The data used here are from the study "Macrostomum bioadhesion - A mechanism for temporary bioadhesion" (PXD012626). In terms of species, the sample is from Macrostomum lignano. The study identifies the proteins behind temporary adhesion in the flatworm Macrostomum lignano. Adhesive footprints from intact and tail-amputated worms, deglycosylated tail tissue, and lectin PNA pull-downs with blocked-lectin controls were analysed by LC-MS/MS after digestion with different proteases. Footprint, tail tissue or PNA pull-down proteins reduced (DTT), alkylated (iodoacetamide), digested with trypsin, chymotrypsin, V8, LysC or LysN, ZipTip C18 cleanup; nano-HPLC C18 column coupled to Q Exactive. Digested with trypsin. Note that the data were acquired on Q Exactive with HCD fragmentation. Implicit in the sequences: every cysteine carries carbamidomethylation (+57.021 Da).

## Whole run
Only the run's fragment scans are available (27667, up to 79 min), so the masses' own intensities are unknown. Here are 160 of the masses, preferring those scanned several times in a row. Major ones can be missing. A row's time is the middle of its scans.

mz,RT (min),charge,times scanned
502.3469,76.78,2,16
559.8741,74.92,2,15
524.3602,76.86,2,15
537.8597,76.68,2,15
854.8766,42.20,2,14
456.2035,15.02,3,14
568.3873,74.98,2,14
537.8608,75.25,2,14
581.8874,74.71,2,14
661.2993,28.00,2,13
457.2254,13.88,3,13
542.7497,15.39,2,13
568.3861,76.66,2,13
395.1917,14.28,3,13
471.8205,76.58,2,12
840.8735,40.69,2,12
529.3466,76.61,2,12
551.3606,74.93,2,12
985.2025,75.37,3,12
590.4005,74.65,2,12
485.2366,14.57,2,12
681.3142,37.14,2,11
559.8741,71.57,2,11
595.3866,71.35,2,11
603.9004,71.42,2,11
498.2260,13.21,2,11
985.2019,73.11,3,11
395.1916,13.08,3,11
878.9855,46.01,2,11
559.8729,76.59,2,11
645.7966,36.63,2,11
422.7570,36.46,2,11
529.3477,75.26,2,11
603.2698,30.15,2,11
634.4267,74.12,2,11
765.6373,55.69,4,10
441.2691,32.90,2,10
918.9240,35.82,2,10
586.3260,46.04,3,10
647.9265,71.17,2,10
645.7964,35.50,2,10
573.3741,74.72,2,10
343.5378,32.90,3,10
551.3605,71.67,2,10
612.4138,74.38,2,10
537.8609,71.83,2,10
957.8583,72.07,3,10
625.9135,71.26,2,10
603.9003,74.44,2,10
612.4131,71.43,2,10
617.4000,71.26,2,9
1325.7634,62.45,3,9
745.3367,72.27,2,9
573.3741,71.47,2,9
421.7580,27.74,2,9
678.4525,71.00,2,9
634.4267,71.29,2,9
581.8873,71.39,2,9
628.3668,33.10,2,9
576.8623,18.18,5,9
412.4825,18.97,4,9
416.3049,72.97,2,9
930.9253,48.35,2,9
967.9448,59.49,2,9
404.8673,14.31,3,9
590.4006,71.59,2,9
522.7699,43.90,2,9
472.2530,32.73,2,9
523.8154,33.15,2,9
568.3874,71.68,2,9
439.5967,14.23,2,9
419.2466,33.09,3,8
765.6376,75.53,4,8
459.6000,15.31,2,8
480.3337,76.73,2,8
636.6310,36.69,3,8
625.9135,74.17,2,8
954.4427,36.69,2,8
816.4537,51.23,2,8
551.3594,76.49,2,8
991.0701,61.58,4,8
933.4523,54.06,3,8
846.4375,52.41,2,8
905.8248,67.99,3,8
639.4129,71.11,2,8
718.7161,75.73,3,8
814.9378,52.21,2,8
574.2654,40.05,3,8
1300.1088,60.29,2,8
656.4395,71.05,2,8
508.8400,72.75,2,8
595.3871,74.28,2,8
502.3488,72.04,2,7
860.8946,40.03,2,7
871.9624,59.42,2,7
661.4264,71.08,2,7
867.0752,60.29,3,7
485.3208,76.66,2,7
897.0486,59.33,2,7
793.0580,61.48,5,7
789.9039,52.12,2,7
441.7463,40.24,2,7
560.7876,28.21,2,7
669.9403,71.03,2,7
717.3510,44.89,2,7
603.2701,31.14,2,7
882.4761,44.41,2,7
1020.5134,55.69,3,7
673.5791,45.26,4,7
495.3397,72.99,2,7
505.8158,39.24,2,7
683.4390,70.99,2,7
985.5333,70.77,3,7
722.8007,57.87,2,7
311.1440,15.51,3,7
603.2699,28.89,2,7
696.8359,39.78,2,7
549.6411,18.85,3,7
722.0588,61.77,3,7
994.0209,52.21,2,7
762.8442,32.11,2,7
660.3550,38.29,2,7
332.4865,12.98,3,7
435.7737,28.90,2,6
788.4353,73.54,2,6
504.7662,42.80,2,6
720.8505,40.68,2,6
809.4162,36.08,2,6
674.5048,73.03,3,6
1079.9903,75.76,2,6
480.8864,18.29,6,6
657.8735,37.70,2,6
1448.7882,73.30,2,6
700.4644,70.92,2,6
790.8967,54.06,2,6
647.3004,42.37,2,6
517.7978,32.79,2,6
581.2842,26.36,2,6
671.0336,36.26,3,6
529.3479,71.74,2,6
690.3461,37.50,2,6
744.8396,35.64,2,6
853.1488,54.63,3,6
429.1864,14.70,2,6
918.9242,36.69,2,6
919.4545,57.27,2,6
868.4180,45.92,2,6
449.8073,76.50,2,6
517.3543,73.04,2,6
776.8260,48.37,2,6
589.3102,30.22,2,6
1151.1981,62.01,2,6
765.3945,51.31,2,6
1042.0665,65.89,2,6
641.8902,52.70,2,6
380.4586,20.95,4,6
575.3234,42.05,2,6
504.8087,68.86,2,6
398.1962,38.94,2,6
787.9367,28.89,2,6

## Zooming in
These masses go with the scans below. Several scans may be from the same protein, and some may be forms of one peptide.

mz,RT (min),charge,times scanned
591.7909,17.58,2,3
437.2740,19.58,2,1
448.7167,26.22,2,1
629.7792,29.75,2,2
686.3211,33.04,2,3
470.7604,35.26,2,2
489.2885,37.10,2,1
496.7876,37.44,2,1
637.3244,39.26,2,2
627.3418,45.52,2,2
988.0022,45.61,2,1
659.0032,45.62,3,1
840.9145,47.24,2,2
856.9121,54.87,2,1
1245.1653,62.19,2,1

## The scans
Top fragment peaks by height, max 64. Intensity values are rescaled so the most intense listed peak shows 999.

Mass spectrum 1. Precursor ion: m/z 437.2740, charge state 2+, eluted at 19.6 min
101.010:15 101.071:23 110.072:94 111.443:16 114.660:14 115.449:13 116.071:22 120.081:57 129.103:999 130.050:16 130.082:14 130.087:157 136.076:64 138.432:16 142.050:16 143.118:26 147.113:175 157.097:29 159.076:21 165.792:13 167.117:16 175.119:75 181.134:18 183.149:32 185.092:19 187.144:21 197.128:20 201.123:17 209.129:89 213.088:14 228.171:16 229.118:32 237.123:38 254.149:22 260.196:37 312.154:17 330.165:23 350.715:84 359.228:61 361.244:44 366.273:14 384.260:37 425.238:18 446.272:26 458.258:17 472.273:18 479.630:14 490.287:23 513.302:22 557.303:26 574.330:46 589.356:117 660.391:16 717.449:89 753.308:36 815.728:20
Possible peptides:
  GVKVETIK (near certain, 99%)
Protein: peptidylprolyl isomerase (BOX15_Mlig028979g1, A0A267F7U4)
Ions assigned: 147.113 = y1 +K; 260.196 = y2 +I; 361.244 = y3 +T; 490.287 = y4 +E; 589.356 = y5 +V; 717.449 = y6 +K; 359.228 = y6++; 157.097 = b2 +GV; 384.260 = b4 +KV; 513.302 = b5 +E; 130.087 = y1-NH3; 472.273 = y4-H2O; 350.715 = y6-NH3++; 129.103 = a2; 201.123 = VE-CO internal; 228.171 = VK internal; 229.118 = VE internal; 312.154 = VET-H2O internal; 330.165 = VET internal; 458.258 = KVET internal

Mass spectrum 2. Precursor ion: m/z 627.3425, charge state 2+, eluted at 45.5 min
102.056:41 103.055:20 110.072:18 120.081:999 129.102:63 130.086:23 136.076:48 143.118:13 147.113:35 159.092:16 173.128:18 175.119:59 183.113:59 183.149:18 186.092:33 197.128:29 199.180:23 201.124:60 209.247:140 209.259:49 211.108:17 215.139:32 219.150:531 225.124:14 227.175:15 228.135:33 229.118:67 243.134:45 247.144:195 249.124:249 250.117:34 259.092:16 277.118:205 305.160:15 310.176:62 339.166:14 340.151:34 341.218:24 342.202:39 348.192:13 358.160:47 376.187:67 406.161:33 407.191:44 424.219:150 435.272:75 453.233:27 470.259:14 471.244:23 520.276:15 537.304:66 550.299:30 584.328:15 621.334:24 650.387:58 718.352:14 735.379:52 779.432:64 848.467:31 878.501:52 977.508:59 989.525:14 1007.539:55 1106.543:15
Possible peptides:
  VFEVELINYK (near certain, 99%)
Protein: peptidylprolyl isomerase (BOX15_Mlig028979g1, A0A267F7U4)
Ions assigned: 147.113 = y1 +K; 310.176 = y2 +Y; 424.219 = y3 +N; 537.304 = y4 +I; 650.387 = y5 +L; 779.432 = y6 +E; 878.501 = y7 +V; 1007.539 = y8 +E; 247.144 = b2 +VF; 376.187 = b3 +E; 129.102 = y1-H2O; 130.086 = y1-NH3; 407.191 = y3-NH3; 520.276 = y4-NH3; 989.525 = y8-H2O; 219.150 = a2; 348.192 = a3; 199.180 = LI-CO internal; 201.124 = EV-CO internal; 211.108 = EV-H2O internal; 215.139 = EL-CO internal; 225.124 = EL-H2O internal; 227.175 = LI internal; 228.135 = IN internal; 229.118 = EV internal; 243.134 = EL internal; 249.124 = FE-CO internal; 277.118 = FE internal; 340.151 = EVE-H2O internal; 341.218 = LIN internal; 342.202 = VEL internal; 358.160 = EVE internal; 470.259 = ELIN internal; 471.244 = EVEL internal; 102.056 = E immonium; 120.081 = F immonium; 136.076 = Y immonium

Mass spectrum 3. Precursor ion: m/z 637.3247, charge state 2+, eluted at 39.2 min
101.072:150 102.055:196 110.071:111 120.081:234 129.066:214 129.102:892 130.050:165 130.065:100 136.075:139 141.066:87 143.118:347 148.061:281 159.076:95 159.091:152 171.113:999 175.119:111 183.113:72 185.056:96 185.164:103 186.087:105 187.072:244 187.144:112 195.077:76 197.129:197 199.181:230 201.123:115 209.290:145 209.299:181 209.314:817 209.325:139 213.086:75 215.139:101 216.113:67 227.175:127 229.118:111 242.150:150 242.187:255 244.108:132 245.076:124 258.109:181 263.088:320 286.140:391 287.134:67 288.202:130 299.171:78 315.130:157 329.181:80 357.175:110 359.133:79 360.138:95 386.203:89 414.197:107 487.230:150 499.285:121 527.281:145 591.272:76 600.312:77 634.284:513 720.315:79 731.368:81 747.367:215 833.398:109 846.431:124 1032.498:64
Possible peptides:
  LGAGEVIKGWDE (near certain, 99%)
Protein: peptidylprolyl isomerase (BOX15_Mlig028979g1, A0A267F7U4)
Ions assigned: 148.061 = y1 +E; 263.088 = y2 +D; 634.284 = y5 +KGW; 747.367 = y6 +I; 846.431 = y7 +V; 1032.498 = y9 +GE; 171.113 = b2 +LG; 242.150 = b3 +A; 299.171 = b4 +G; 527.281 = b6 +EV; 130.050 = y1-H2O; 245.076 = y2-H2O; 143.118 = a2; 499.285 = a6; 186.087 = GAG internal; 258.109 = AGE internal; 286.140 = GEV internal; 315.130 = GAGE internal; 357.175 = AGEV internal; 359.133 = GWD internal; 487.230 = KGWD internal; 102.055 = E immonium; 159.091 = W immonium

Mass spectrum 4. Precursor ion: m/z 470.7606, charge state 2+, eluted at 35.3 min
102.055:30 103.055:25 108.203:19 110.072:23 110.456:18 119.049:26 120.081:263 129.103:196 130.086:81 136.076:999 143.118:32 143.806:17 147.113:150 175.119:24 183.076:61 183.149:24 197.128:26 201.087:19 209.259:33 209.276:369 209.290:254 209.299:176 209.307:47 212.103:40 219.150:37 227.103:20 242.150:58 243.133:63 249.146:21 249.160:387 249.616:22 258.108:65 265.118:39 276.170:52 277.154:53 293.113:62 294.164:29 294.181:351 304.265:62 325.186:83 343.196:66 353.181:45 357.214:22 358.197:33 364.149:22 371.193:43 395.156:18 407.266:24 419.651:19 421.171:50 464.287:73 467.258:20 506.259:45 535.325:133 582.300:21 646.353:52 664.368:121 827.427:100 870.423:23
Possible peptides:
  IYEAGLFK (near certain, 99%)
Protein: Uncharacterized protein (BOX15_Mlig014697g1, A0A267EHS0)
Ions assigned: 147.113 = y1 +K; 294.181 = y2 +F; 407.266 = y3 +L; 464.287 = y4 +G; 535.325 = y5 +A; 664.368 = y6 +E; 827.427 = y7 +Y; 277.154 = b2 +IY; 129.103 = y1-H2O; 130.086 = y1-NH3; 276.170 = y2-H2O; 646.353 = y6-H2O; 249.160 = a2; 183.076 = EA-H2O internal; 201.087 = EA internal; 242.150 = AGL internal; 258.108 = EAG internal; 265.118 = YE-CO internal; 293.113 = YE internal; 364.149 = YEA internal; 371.193 = EAGL internal; 421.171 = YEAG internal; 102.055 = E immonium; 120.081 = F immonium; 136.076 = Y immonium

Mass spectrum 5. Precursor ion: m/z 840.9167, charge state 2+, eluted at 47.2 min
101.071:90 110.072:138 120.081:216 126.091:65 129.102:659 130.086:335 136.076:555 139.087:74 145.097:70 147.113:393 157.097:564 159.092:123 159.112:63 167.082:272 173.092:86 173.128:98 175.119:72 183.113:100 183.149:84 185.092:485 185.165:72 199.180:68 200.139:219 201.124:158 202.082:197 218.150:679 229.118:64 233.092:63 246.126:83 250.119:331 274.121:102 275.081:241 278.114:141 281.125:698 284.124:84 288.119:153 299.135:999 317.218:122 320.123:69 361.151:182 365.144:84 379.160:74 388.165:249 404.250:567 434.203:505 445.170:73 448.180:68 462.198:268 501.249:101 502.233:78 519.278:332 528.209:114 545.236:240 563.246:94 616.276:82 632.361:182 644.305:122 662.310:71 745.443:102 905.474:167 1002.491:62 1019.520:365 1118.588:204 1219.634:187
Possible peptides:
  PSNYTVNCLLDSVAK (near certain, 99%)
Protein: SGL domain-containing protein (A0A1I8GB75)
Ions assigned: 147.113 = y1 +K; 218.150 = y2 +A; 317.218 = y3 +V; 404.250 = y4 +S; 519.278 = y5 +D; 632.361 = y6 +L; 745.443 = y7 +L; 905.474 = y8 +C; 1019.520 = y9 +N; 1118.588 = y10 +V; 1219.634 = y11 +T; 185.092 = b2 +PS; 299.135 = b3 +N; 462.198 = b4 +Y; 563.246 = b5 +T; 662.310 = b6 +V; 129.102 = y1-H2O; 130.086 = y1-NH3; 200.139 = y2-H2O; 201.124 = y2-NH3; 1002.491 = y9-NH3; 167.082 = b2-H2O; 281.125 = b3-H2O; 445.170 = b4-NH3; 545.236 = b5-H2O; 644.305 = b6-H2O; 157.097 = a2; 434.203 = a4; 202.082 = SN internal; 229.118 = LD internal; 246.126 = CL-CO internal; 250.119 = NY-CO internal; 274.121 = CL internal; 275.081 = NC internal; 278.114 = NY internal; 361.151 = NYT-H2O internal; 365.144 = SNY internal; 379.160 = NYT internal; 388.165 = NCL internal; 501.249 = NCLL internal; 502.233 = CLLD internal; 136.076 = Y immonium

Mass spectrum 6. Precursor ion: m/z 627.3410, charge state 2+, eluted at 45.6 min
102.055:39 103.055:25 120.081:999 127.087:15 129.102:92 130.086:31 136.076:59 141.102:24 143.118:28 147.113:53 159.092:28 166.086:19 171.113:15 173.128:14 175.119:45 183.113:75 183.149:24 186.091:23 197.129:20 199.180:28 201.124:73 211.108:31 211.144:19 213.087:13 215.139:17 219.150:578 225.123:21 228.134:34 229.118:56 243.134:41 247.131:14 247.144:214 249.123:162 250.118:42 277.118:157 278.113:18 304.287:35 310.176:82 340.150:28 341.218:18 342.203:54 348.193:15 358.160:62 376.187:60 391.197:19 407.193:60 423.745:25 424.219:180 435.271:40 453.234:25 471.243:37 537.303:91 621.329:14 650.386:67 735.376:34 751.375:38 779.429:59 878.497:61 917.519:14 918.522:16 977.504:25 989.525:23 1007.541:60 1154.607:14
The same precursor as scan 2 and at about the same time. Recurring here: that scan's y1, y2, y3, y4, y5, y6, y7 and y8.
Possible peptides:
  VFEVELINYK (near certain, 99%)
Protein: peptidylprolyl isomerase (BOX15_Mlig028979g1, A0A267F7U4)
Ions assigned: 147.113 = y1 +K; 310.176 = y2 +Y; 424.219 = y3 +N; 537.303 = y4 +I; 650.386 = y5 +L; 779.429 = y6 +E; 878.497 = y7 +V; 1007.541 = y8 +E; 1154.607 = y9 +F; 247.144 = b2 +VF; 376.187 = b3 +E; 129.102 = y1-H2O; 130.086 = y1-NH3; 407.193 = y3-NH3; 989.525 = y8-H2O; 219.150 = a2; 348.193 = a3; 201.124 = EV-CO internal; 211.108 = EV-H2O internal; 215.139 = EL-CO internal; 225.123 = EL-H2O internal; 228.134 = IN internal; 229.118 = EV internal; 243.134 = EL internal; 249.123 = FE-CO internal; 250.118 = NY-CO internal; 277.118 = FE internal; 278.113 = NY internal; 340.150 = EVE-H2O internal; 341.218 = LIN internal; 342.203 = VEL internal; 358.160 = EVE internal; 391.197 = INY internal; 471.243 = EVEL internal; 102.055 = E immonium; 120.081 = F immonium; 136.076 = Y immonium

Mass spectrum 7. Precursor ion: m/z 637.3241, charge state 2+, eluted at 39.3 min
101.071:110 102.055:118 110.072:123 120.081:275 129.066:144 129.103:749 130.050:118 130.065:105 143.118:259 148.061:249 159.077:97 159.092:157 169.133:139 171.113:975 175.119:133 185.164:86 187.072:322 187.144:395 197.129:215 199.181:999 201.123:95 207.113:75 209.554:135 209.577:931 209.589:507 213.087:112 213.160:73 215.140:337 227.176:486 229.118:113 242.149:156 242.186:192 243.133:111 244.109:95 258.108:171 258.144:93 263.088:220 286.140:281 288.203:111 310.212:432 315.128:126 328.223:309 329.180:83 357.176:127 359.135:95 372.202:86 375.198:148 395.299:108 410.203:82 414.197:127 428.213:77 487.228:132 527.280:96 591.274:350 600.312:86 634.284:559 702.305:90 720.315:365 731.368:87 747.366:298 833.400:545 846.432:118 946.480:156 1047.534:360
Same precursor as scan 3 and at about the same time. Shared peaks include scan 3's b2, b3, b6, y1, y2, y5, y6 and y7.
Possible peptides:
  LGAGEVIKGWDE (near certain, 99%)
Protein: peptidylprolyl isomerase (BOX15_Mlig028979g1, A0A267F7U4)
Ions assigned: 148.061 = y1 +E; 263.088 = y2 +D; 634.284 = y5 +KGW; 747.366 = y6 +I; 846.432 = y7 +V; 171.113 = b2 +LG; 242.149 = b3 +A; 428.213 = b5 +GE; 527.280 = b6 +V; 130.050 = y1-H2O; 410.203 = b5-H2O; 143.118 = a2; 258.108 = AGE internal; 286.140 = GEV internal; 315.128 = GAGE internal; 357.176 = AGEV internal; 359.135 = GWD internal; 372.202 = KGW internal; 487.228 = KGWD internal; 102.055 = E immonium; 159.092 = W immonium

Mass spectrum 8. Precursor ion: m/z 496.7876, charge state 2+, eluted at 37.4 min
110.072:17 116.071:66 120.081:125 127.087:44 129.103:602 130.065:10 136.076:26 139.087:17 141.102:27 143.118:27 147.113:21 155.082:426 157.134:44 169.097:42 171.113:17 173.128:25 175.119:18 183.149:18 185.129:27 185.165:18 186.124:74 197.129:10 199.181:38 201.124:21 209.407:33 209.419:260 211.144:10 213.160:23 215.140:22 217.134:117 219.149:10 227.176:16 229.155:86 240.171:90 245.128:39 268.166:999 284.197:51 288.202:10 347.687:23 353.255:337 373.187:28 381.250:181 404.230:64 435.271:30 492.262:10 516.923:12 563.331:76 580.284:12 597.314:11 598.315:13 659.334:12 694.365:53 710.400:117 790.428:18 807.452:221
Possible peptides:
  GKPFQFRL (near certain, 99%)
Protein: peptidylprolyl isomerase (BOX15_Mlig028979g1, A0A267F7U4)
Ions assigned: 288.202 = y2 +RL; 435.271 = y3 +F; 563.331 = y4 +Q; 710.400 = y5 +F; 807.452 = y6 +P; 404.230 = y6++; 186.124 = b2 +GK; 790.428 = y6-NH3; 169.097 = b2-NH3; 120.081 = F immonium

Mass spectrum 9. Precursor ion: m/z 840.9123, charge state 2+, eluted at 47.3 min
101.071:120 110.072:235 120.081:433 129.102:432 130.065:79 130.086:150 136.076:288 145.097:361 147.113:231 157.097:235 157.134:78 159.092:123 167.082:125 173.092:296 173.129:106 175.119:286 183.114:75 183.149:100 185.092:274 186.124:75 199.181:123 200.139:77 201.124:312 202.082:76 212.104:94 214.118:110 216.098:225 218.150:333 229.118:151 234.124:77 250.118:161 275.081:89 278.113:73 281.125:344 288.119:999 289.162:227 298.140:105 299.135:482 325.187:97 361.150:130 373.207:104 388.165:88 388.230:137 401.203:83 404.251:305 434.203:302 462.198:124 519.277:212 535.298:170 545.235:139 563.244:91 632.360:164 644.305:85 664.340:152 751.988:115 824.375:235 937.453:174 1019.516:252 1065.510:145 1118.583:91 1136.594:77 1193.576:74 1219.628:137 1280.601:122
The same precursor as scan 5 and at about the same time. Shared peaks include that scan's y1, y2, y4, y5, y6, y9, y10 and y11.
Possible peptides:
  PSNYTVNCLLDSVAK (very likely, 90%)
Protein: SGL domain-containing protein (A0A1I8GB75)
Ions assigned: 147.113 = y1 +K; 218.150 = y2 +A; 404.251 = y4 +SV; 519.277 = y5 +D; 632.360 = y6 +L; 1019.516 = y9 +NCL; 1118.583 = y10 +V; 1219.628 = y11 +T; 185.092 = b2 +PS; 299.135 = b3 +N; 462.198 = b4 +Y; 563.244 = b5 +T; 129.102 = y1-H2O; 130.086 = y1-NH3; 200.139 = y2-H2O; 201.124 = y2-NH3; 167.082 = b2-H2O; 281.125 = b3-H2O; 545.235 = b5-H2O; 644.305 = b6-H2O; 157.097 = a2; 434.203 = a4; 388.165 = NCL internal; 136.076 = Y immonium

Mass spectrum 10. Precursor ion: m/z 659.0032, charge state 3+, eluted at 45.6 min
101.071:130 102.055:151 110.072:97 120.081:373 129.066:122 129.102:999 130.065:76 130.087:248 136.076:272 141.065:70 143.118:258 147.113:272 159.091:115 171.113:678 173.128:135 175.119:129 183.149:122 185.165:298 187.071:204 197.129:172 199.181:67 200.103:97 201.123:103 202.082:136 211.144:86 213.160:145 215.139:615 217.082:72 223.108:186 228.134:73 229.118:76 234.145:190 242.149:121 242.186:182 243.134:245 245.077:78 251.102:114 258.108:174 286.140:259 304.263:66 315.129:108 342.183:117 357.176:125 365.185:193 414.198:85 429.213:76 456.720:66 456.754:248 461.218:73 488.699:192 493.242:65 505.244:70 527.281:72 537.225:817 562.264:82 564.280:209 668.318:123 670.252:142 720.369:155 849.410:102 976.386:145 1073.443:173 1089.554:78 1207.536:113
Relative to scan 3, the neutral mass is about 701.35 Da heavier. The peaks in common include scan 3's b2, b3 and b6. Moved by the same mass: that scan's y1 to 849.410 (y8 here).
Possible peptides:
  LGAGEVIKGWDEGVAQMSK (near certain, 99%)
Protein: peptidylprolyl isomerase (BOX15_Mlig028979g1, A0A267F7U4)
Ions assigned: 147.113 = y1 +K; 234.145 = y2 +S; 365.185 = y3 +M; 493.242 = y4 +Q; 564.280 = y5 +A; 720.369 = y7 +GV; 849.410 = y8 +E; 1207.536 = y11 +GWD; 668.318 = y12++ +K; 171.113 = b2 +LG; 242.149 = b3 +A; 527.281 = b6 +GEV; 129.102 = y1-H2O; 130.087 = y1-NH3; 143.118 = a2; 228.134 = GVA internal; 258.108 = AGE internal; 286.140 = GEV internal; 315.129 = GAGE internal; 357.176 = AGEV internal; 101.071 = Q immonium; 102.055 = E immonium; 159.091 = W immonium

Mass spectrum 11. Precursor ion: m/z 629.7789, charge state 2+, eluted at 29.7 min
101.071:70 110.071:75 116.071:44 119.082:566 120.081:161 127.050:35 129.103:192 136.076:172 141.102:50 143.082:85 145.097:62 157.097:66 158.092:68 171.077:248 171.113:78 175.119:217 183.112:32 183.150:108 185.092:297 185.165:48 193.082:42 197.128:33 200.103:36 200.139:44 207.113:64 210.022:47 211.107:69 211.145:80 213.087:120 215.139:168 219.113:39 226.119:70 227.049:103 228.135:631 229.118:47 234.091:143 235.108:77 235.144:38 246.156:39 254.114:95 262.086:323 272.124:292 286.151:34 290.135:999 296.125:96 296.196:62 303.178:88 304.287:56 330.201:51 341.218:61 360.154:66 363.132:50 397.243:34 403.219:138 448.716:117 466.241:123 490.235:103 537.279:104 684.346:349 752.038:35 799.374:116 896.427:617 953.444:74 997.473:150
Possible peptides:
  TCTPDFAYGAR (near certain, 99%)
Protein: peptidylprolyl isomerase (BOX15_Mlig028979g1, A0A267F7U4)
Ions assigned: 175.119 = y1 +R; 246.156 = y2 +A; 303.178 = y3 +G; 466.241 = y4 +Y; 537.279 = y5 +A; 684.346 = y6 +F; 799.374 = y7 +D; 896.427 = y8 +P; 448.716 = y8++; 997.473 = y9 +T; 262.086 = b2 +TC; 363.132 = b3 +T; 158.092 = y1-NH3; 286.151 = y3-NH3; 490.235 = y9-H2O++; 234.091 = a2; 360.154 = PDF internal; 120.081 = F immonium; 136.076 = Y immonium

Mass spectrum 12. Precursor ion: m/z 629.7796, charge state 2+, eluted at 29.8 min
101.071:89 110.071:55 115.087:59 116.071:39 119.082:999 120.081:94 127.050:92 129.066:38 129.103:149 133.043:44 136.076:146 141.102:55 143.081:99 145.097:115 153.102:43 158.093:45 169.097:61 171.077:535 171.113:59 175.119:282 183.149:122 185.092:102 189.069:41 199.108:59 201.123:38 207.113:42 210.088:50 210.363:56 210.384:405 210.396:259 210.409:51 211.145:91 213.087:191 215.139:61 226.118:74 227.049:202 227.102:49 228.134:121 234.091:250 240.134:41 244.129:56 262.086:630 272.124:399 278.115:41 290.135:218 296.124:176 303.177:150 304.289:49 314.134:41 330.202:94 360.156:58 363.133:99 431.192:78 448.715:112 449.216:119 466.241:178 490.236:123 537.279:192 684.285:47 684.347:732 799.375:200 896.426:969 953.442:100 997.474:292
Same precursor as scan 11 and at about the same time. Shared peaks include that scan's y3, y4, y5, y6, y7, y8, y8++ and y9.
Possible peptides:
  TCTPDFAYGAR (near certain, 99%)
Protein: peptidylprolyl isomerase (BOX15_Mlig028979g1, A0A267F7U4)
Ions assigned: 175.119 = y1 +R; 303.177 = y3 +GA; 466.241 = y4 +Y; 537.279 = y5 +A; 684.347 = y6 +F; 799.375 = y7 +D; 896.426 = y8 +P; 448.715 = y8++; 997.474 = y9 +T; 262.086 = b2 +TC; 363.133 = b3 +T; 158.093 = y1-NH3; 449.216 = y4-NH3; 490.236 = y9-H2O++; 234.091 = a2; 101.071 = GA-CO internal; 129.066 = GA internal; 171.113 = TP-CO internal; 185.092 = PD-CO internal; 199.108 = TP internal; 213.087 = PD internal; 296.124 = TPD-H2O internal; 314.134 = TPD internal; 360.156 = PDF internal; 431.192 = PDFA internal; 120.081 = F immonium; 133.043 = C(cam) immonium; 136.076 = Y immonium

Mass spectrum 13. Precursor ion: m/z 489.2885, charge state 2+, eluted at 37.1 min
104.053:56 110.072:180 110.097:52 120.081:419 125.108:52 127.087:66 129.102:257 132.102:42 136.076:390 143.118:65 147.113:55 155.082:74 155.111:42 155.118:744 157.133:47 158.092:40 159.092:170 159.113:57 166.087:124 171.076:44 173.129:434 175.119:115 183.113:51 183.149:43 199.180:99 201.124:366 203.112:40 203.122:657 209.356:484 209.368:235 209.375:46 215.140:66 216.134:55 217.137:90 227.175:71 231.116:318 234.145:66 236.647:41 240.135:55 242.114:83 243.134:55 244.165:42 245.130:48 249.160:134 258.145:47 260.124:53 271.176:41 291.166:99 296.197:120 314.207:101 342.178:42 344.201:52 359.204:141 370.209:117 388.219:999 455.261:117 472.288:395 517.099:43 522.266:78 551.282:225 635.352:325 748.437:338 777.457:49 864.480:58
Possible peptides:
  LSLLYPGSK (near certain, 99%)
Protein: BTB domain-containing protein (BOX15_Mlig021407g1, A0A267FEC7)
Ions assigned: 147.113 = y1 +K; 234.145 = y2 +S; 291.166 = y3 +G; 388.219 = y4 +P; 551.282 = y5 +Y; 777.457 = y7 +LL; 864.480 = y8 +S; 201.124 = b2 +LS; 314.207 = b3 +L; 129.102 = y1-H2O; 216.134 = y2-H2O; 370.209 = y4-H2O; 183.113 = b2-H2O; 296.197 = b3-H2O; 173.129 = a2; 242.114 = PGS internal; 136.076 = Y immonium

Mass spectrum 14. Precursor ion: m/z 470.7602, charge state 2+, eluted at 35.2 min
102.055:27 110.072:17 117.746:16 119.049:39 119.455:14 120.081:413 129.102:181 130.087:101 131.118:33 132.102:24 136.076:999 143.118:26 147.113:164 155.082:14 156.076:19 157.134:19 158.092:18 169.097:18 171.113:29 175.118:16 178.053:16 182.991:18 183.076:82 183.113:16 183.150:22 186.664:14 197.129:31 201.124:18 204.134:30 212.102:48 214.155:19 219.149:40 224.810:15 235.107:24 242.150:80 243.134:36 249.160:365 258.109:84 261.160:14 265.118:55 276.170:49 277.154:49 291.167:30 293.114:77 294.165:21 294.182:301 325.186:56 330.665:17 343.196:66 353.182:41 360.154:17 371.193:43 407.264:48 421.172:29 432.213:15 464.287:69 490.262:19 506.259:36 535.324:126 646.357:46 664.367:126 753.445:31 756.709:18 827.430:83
The same precursor as scan 4 and at about the same time. Recurring here: that scan's b2, y1, y2, y3, y4, y5, y6 and y7.
Possible peptides:
  IYEAGLFK (near certain, 99%)
Protein: Uncharacterized protein (BOX15_Mlig014697g1, A0A267EHS0)
Ions assigned: 147.113 = y1 +K; 294.182 = y2 +F; 407.264 = y3 +L; 464.287 = y4 +G; 535.324 = y5 +A; 664.367 = y6 +E; 827.430 = y7 +Y; 277.154 = b2 +IY; 129.102 = y1-H2O; 130.087 = y1-NH3; 276.170 = y2-H2O; 646.357 = y6-H2O; 249.160 = a2; 143.118 = GL-CO internal; 171.113 = GL internal; 242.150 = AGL internal; 258.109 = EAG internal; 261.160 = LF internal; 265.118 = YE-CO internal; 293.114 = YE internal; 371.193 = EAGL internal; 421.172 = YEAG internal; 102.055 = E immonium; 120.081 = F immonium; 136.076 = Y immonium

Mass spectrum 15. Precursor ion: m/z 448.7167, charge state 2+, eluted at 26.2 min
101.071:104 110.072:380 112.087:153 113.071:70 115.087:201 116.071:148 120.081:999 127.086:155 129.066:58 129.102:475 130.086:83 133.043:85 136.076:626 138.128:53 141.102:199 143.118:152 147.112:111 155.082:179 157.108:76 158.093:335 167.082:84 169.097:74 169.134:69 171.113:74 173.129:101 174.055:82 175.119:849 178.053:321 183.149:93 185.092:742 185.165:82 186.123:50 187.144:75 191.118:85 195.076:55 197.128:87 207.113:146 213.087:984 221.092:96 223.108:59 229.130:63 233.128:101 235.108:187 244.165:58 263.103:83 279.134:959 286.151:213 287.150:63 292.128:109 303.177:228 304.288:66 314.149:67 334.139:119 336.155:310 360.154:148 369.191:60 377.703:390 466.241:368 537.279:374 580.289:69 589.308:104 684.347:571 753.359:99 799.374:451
Against scan 11, the neutral mass is about 362.12 Da lighter. Recurring here: scan 11's y1, y3, y4, y5, y6 and y7.
Possible peptides:
  PDFAYGAR (near certain, 99%)
Protein: peptidylprolyl isomerase (BOX15_Mlig028979g1, A0A267F7U4)
Ions assigned: 175.119 = y1 +R; 303.177 = y3 +GA; 466.241 = y4 +Y; 537.279 = y5 +A; 684.347 = y6 +F; 799.374 = y7 +D; 213.087 = b2 +PD; 360.154 = b3 +F; 157.108 = y1-H2O; 158.093 = y1-NH3; 229.130 = y2-NH3; 286.151 = y3-NH3; 195.076 = b2-H2O; 185.092 = a2; 101.071 = GA-CO internal; 129.066 = GA internal; 207.113 = AY-CO internal; 221.092 = YG internal; 235.108 = AY internal; 263.103 = DF internal; 292.128 = AYG internal; 334.139 = DFA internal; 112.087 = R-NH3 immonium; 120.081 = F immonium; 136.076 = Y immonium

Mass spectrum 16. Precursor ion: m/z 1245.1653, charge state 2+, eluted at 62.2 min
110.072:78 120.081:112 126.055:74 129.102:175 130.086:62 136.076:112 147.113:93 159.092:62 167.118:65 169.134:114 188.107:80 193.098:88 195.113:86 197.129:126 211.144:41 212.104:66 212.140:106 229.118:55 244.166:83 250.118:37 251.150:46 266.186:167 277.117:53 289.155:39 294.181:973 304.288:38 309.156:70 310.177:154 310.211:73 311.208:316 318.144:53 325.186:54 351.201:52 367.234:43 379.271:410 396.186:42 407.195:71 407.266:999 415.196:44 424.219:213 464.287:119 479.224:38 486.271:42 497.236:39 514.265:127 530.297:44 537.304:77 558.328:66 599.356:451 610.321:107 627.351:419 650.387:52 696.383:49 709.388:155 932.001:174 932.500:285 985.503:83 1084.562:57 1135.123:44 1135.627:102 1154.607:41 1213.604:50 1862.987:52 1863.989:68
Relative to scan 2, the neutral mass is about 1235.65 Da heavier. Shared peaks include that scan's y1, y2, y3, y4 and y5.
Possible peptides:
  GYPPVIPPNSTLVFEVELINYK (near certain, 99%)
Protein: peptidylprolyl isomerase (BOX15_Mlig028979g1, A0A267F7U4)
Ions assigned: 147.113 = y1 +K; 310.177 = y2 +Y; 424.219 = y3 +N; 537.304 = y4 +I; 650.387 = y5 +L; 1154.607 = y9; 1862.987 = y16; 932.001 = y16++; 1135.123 = y20++; 318.144 = b3 +GYP; 415.196 = b4 +P; 514.265 = b5 +V; 627.351 = b6 +I; 129.102 = y1-H2O; 130.086 = y1-NH3; 407.195 = y3-NH3; 193.098 = a2; 486.271 = a5; 599.356 = a6; 294.181 = PPV internal; 309.156 = PPN internal; 310.211 = PVI internal; 396.186 = PPNS internal; 407.266 = PPVI internal; 497.236 = PPNST internal; 610.321 = PPNSTL internal; 120.081 = F immonium; 136.076 = Y immonium; 932.500 = y16++ M+1; 1135.627 = y20++ M+1; 1863.989 = y16 M+1

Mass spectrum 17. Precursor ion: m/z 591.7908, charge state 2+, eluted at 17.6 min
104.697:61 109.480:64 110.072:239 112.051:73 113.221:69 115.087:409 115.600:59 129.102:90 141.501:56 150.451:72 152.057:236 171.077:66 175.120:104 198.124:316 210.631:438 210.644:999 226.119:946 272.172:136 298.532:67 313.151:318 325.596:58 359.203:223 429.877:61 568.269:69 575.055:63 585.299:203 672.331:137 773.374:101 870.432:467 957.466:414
Possible peptides:
  PQSPTSPESPR (near certain, 99%)
Protein: BTB domain-containing protein (BOX15_Mlig021407g1, A0A267FEC7)
Ions assigned: 175.120 = y1 +R; 272.172 = y2 +P; 359.203 = y3 +S; 585.299 = y5 +PE; 672.331 = y6 +S; 773.374 = y7 +T; 870.432 = y8 +P; 957.466 = y9 +S; 226.119 = b2 +PQ; 313.151 = b3 +S; 568.269 = y5-NH3; 198.124 = a2

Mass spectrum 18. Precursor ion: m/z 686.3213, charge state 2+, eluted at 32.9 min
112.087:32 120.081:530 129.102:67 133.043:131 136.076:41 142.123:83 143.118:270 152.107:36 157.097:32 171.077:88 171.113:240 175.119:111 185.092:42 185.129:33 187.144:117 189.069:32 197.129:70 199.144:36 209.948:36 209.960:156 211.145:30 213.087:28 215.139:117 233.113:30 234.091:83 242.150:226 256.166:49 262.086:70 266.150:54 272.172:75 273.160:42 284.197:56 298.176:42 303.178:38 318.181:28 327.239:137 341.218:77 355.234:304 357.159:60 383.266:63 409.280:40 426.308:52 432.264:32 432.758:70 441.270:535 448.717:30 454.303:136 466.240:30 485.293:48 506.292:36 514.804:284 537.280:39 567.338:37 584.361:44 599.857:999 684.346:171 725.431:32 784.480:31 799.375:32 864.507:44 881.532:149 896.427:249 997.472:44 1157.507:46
Compared with scan 12, this peptide measures about 113.08 Da heavier. The peaks in common include that scan's y3, y4, y5, y6, y7, y8, y8++ and y9.
Possible peptides:
  LTCTPDFAYGAR (near certain, 99%)
Protein: peptidylprolyl isomerase (BOX15_Mlig028979g1, A0A267F7U4)
Ions assigned: 175.119 = y1 +R; 303.178 = y3 +GA; 466.240 = y4 +Y; 537.280 = y5 +A; 684.346 = y6 +F; 799.375 = y7 +D; 896.427 = y8 +P; 448.717 = y8++; 997.472 = y9 +T; 1157.507 = y10 +C; 215.139 = b2 +LT; 197.129 = b2-H2O; 357.159 = b3-H2O; 187.144 = a2; 112.087 = R-NH3 immonium; 120.081 = F immonium; 133.043 = C(cam) immonium; 136.076 = Y immonium

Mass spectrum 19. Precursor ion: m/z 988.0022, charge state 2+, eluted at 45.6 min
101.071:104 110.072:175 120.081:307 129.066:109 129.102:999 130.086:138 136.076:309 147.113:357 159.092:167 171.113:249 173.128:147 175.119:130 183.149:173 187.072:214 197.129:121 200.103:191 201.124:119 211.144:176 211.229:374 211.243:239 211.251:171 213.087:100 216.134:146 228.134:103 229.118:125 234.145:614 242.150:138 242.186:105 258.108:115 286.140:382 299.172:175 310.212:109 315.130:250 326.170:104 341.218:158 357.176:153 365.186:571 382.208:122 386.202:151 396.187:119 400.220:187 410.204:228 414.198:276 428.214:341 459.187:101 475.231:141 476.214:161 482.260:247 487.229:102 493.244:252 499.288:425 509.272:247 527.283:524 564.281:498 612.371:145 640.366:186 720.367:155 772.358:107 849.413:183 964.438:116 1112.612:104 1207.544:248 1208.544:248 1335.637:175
Same neutral mass as scan 10, in a different charge state and at about the same time. Recurring here: that scan's y1, y2, y3, y4, y5, y7, y8 and y11.
Possible peptides:
  LGAGEVIKGWDEGVAQMSK (near certain, 99%)
Protein: peptidylprolyl isomerase (BOX15_Mlig028979g1, A0A267F7U4)
Ions assigned: 147.113 = y1 +K; 234.145 = y2 +S; 365.186 = y3 +M; 493.244 = y4 +Q; 564.281 = y5 +A; 720.367 = y7 +GV; 849.413 = y8 +E; 964.438 = y9 +D; 1207.544 = y11 +GW; 1335.637 = y12 +K; 171.113 = b2 +LG; 242.150 = b3 +A; 299.172 = b4 +G; 428.214 = b5 +E; 527.283 = b6 +V; 640.366 = b7 +I; 129.102 = y1-H2O; 130.086 = y1-NH3; 216.134 = y2-H2O; 475.231 = y4-H2O; 476.214 = y4-NH3; 410.204 = b5-H2O; 509.272 = b6-H2O; 400.220 = a5; 499.288 = a6; 612.371 = a7; 129.066 = GA internal; 187.072 = GE internal; 200.103 = AQ internal; 201.124 = EV-CO internal; 228.134 = GVA internal; 229.118 = EV internal; 242.186 = IK internal; 258.108 = AGE internal; 286.140 = GEV internal; 315.130 = GAGE internal; 357.176 = AGEV internal; 487.229 = KGWD internal; 101.071 = Q immonium; 159.092 = W immonium; 1208.544 = y11 M+1

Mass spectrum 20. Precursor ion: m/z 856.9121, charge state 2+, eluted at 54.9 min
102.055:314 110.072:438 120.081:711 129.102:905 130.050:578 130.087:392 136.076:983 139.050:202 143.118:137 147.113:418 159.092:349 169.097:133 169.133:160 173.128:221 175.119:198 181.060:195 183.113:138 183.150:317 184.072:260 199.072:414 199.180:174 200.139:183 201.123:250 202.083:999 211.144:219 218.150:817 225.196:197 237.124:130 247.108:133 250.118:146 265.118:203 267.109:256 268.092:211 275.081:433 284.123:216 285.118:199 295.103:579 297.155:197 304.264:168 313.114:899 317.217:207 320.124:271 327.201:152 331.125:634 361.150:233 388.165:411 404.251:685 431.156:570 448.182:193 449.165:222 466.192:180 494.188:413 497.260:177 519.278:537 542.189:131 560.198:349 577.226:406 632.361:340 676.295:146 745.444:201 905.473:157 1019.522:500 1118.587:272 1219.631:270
Possible peptides:
  (+42.01)-SSNYTVNCLLDSVAK (near certain, 99%)
Protein: SGL domain-containing protein (A0A1I8GB75)
Ions assigned: 147.113 = y1 +K; 218.150 = y2 +A; 317.217 = y3 +V; 404.251 = y4 +S; 519.278 = y5 +D; 632.361 = y6 +L; 745.444 = y7 +L; 905.473 = y8 +C; 1019.522 = y9 +N; 1118.587 = y10 +V; 1219.631 = y11 +T; 130.050 = b1 +(+42.01)-S; 331.125 = b3 +SN; 494.188 = b4 +Y; 129.102 = y1-H2O; 130.087 = y1-NH3; 200.139 = y2-H2O; 201.123 = y2-NH3; 199.072 = b2-H2O; 313.114 = b3-H2O; 577.226 = b5-H2O; 676.295 = b6-H2O; 102.055 = a1; 466.192 = a4; 184.072 = SN-H2O internal; 202.083 = SN internal; 237.124 = YT-CO internal; 247.108 = YT-H2O internal; 265.118 = YT internal; 275.081 = NC internal; 388.165 = NCL internal; 136.076 = Y immonium

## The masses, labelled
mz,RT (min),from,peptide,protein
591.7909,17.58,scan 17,PQSPTSPESPR,BTB domain-containing protein (A0A267FEC7)
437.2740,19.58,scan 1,GVKVETIK,peptidylprolyl isomerase (A0A267F7U4)
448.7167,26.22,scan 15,PDFAYGAR,peptidylprolyl isomerase (A0A267F7U4)
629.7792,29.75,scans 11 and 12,TCTPDFAYGAR,peptidylprolyl isomerase (A0A267F7U4)
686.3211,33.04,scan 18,LTCTPDFAYGAR,peptidylprolyl isomerase (A0A267F7U4)
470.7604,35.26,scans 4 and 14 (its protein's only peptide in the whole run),IYEAGLFK,Uncharacterized protein (A0A267EHS0) (rests on one peptide)
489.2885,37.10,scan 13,LSLLYPGSK,BTB domain-containing protein (A0A267FEC7)
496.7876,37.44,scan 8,GKPFQFRL,peptidylprolyl isomerase (A0A267F7U4)
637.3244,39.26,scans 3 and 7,LGAGEVIKGWDE,peptidylprolyl isomerase (A0A267F7U4)
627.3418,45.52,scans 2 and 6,VFEVELINYK,peptidylprolyl isomerase (A0A267F7U4)
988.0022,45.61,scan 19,LGAGEVIKGWDEGVAQMSK,peptidylprolyl isomerase (A0A267F7U4)
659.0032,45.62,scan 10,LGAGEVIKGWDEGVAQMSK,peptidylprolyl isomerase (A0A267F7U4)
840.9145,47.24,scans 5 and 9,PSNYTVNCLLDSVAK,SGL domain-containing protein (A0A1I8GB75)
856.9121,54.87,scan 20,(+42.01)-SSNYTVNCLLDSVAK,SGL domain-containing protein (A0A1I8GB75)
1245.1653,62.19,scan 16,GYPPVIPPNSTLVFEVELINYK,peptidylprolyl isomerase (A0A267F7U4)

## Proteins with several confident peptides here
- Scans 1, 2, 3, 6, 7, 8, 10, 11, 12, 15, 16, 18 and 19: 9 peptides of peptidylprolyl isomerase (BOX15_Mlig028979g1, A0A267F7U4). These scans cover residues 2-9, 44-69 and 75-108 of its 108 residues.
- Scans 5, 9 and 20: 2 peptides of SGL domain-containing protein (A0A1I8GB75). These scans cover residues 2-16 and 318-332 of its 911 residues.
- Scans 13 and 17: 2 peptides of BTB domain-containing protein (BOX15_Mlig021407g1, A0A267FEC7). These scans cover residues 2-12 and 246-254 of its 355 residues.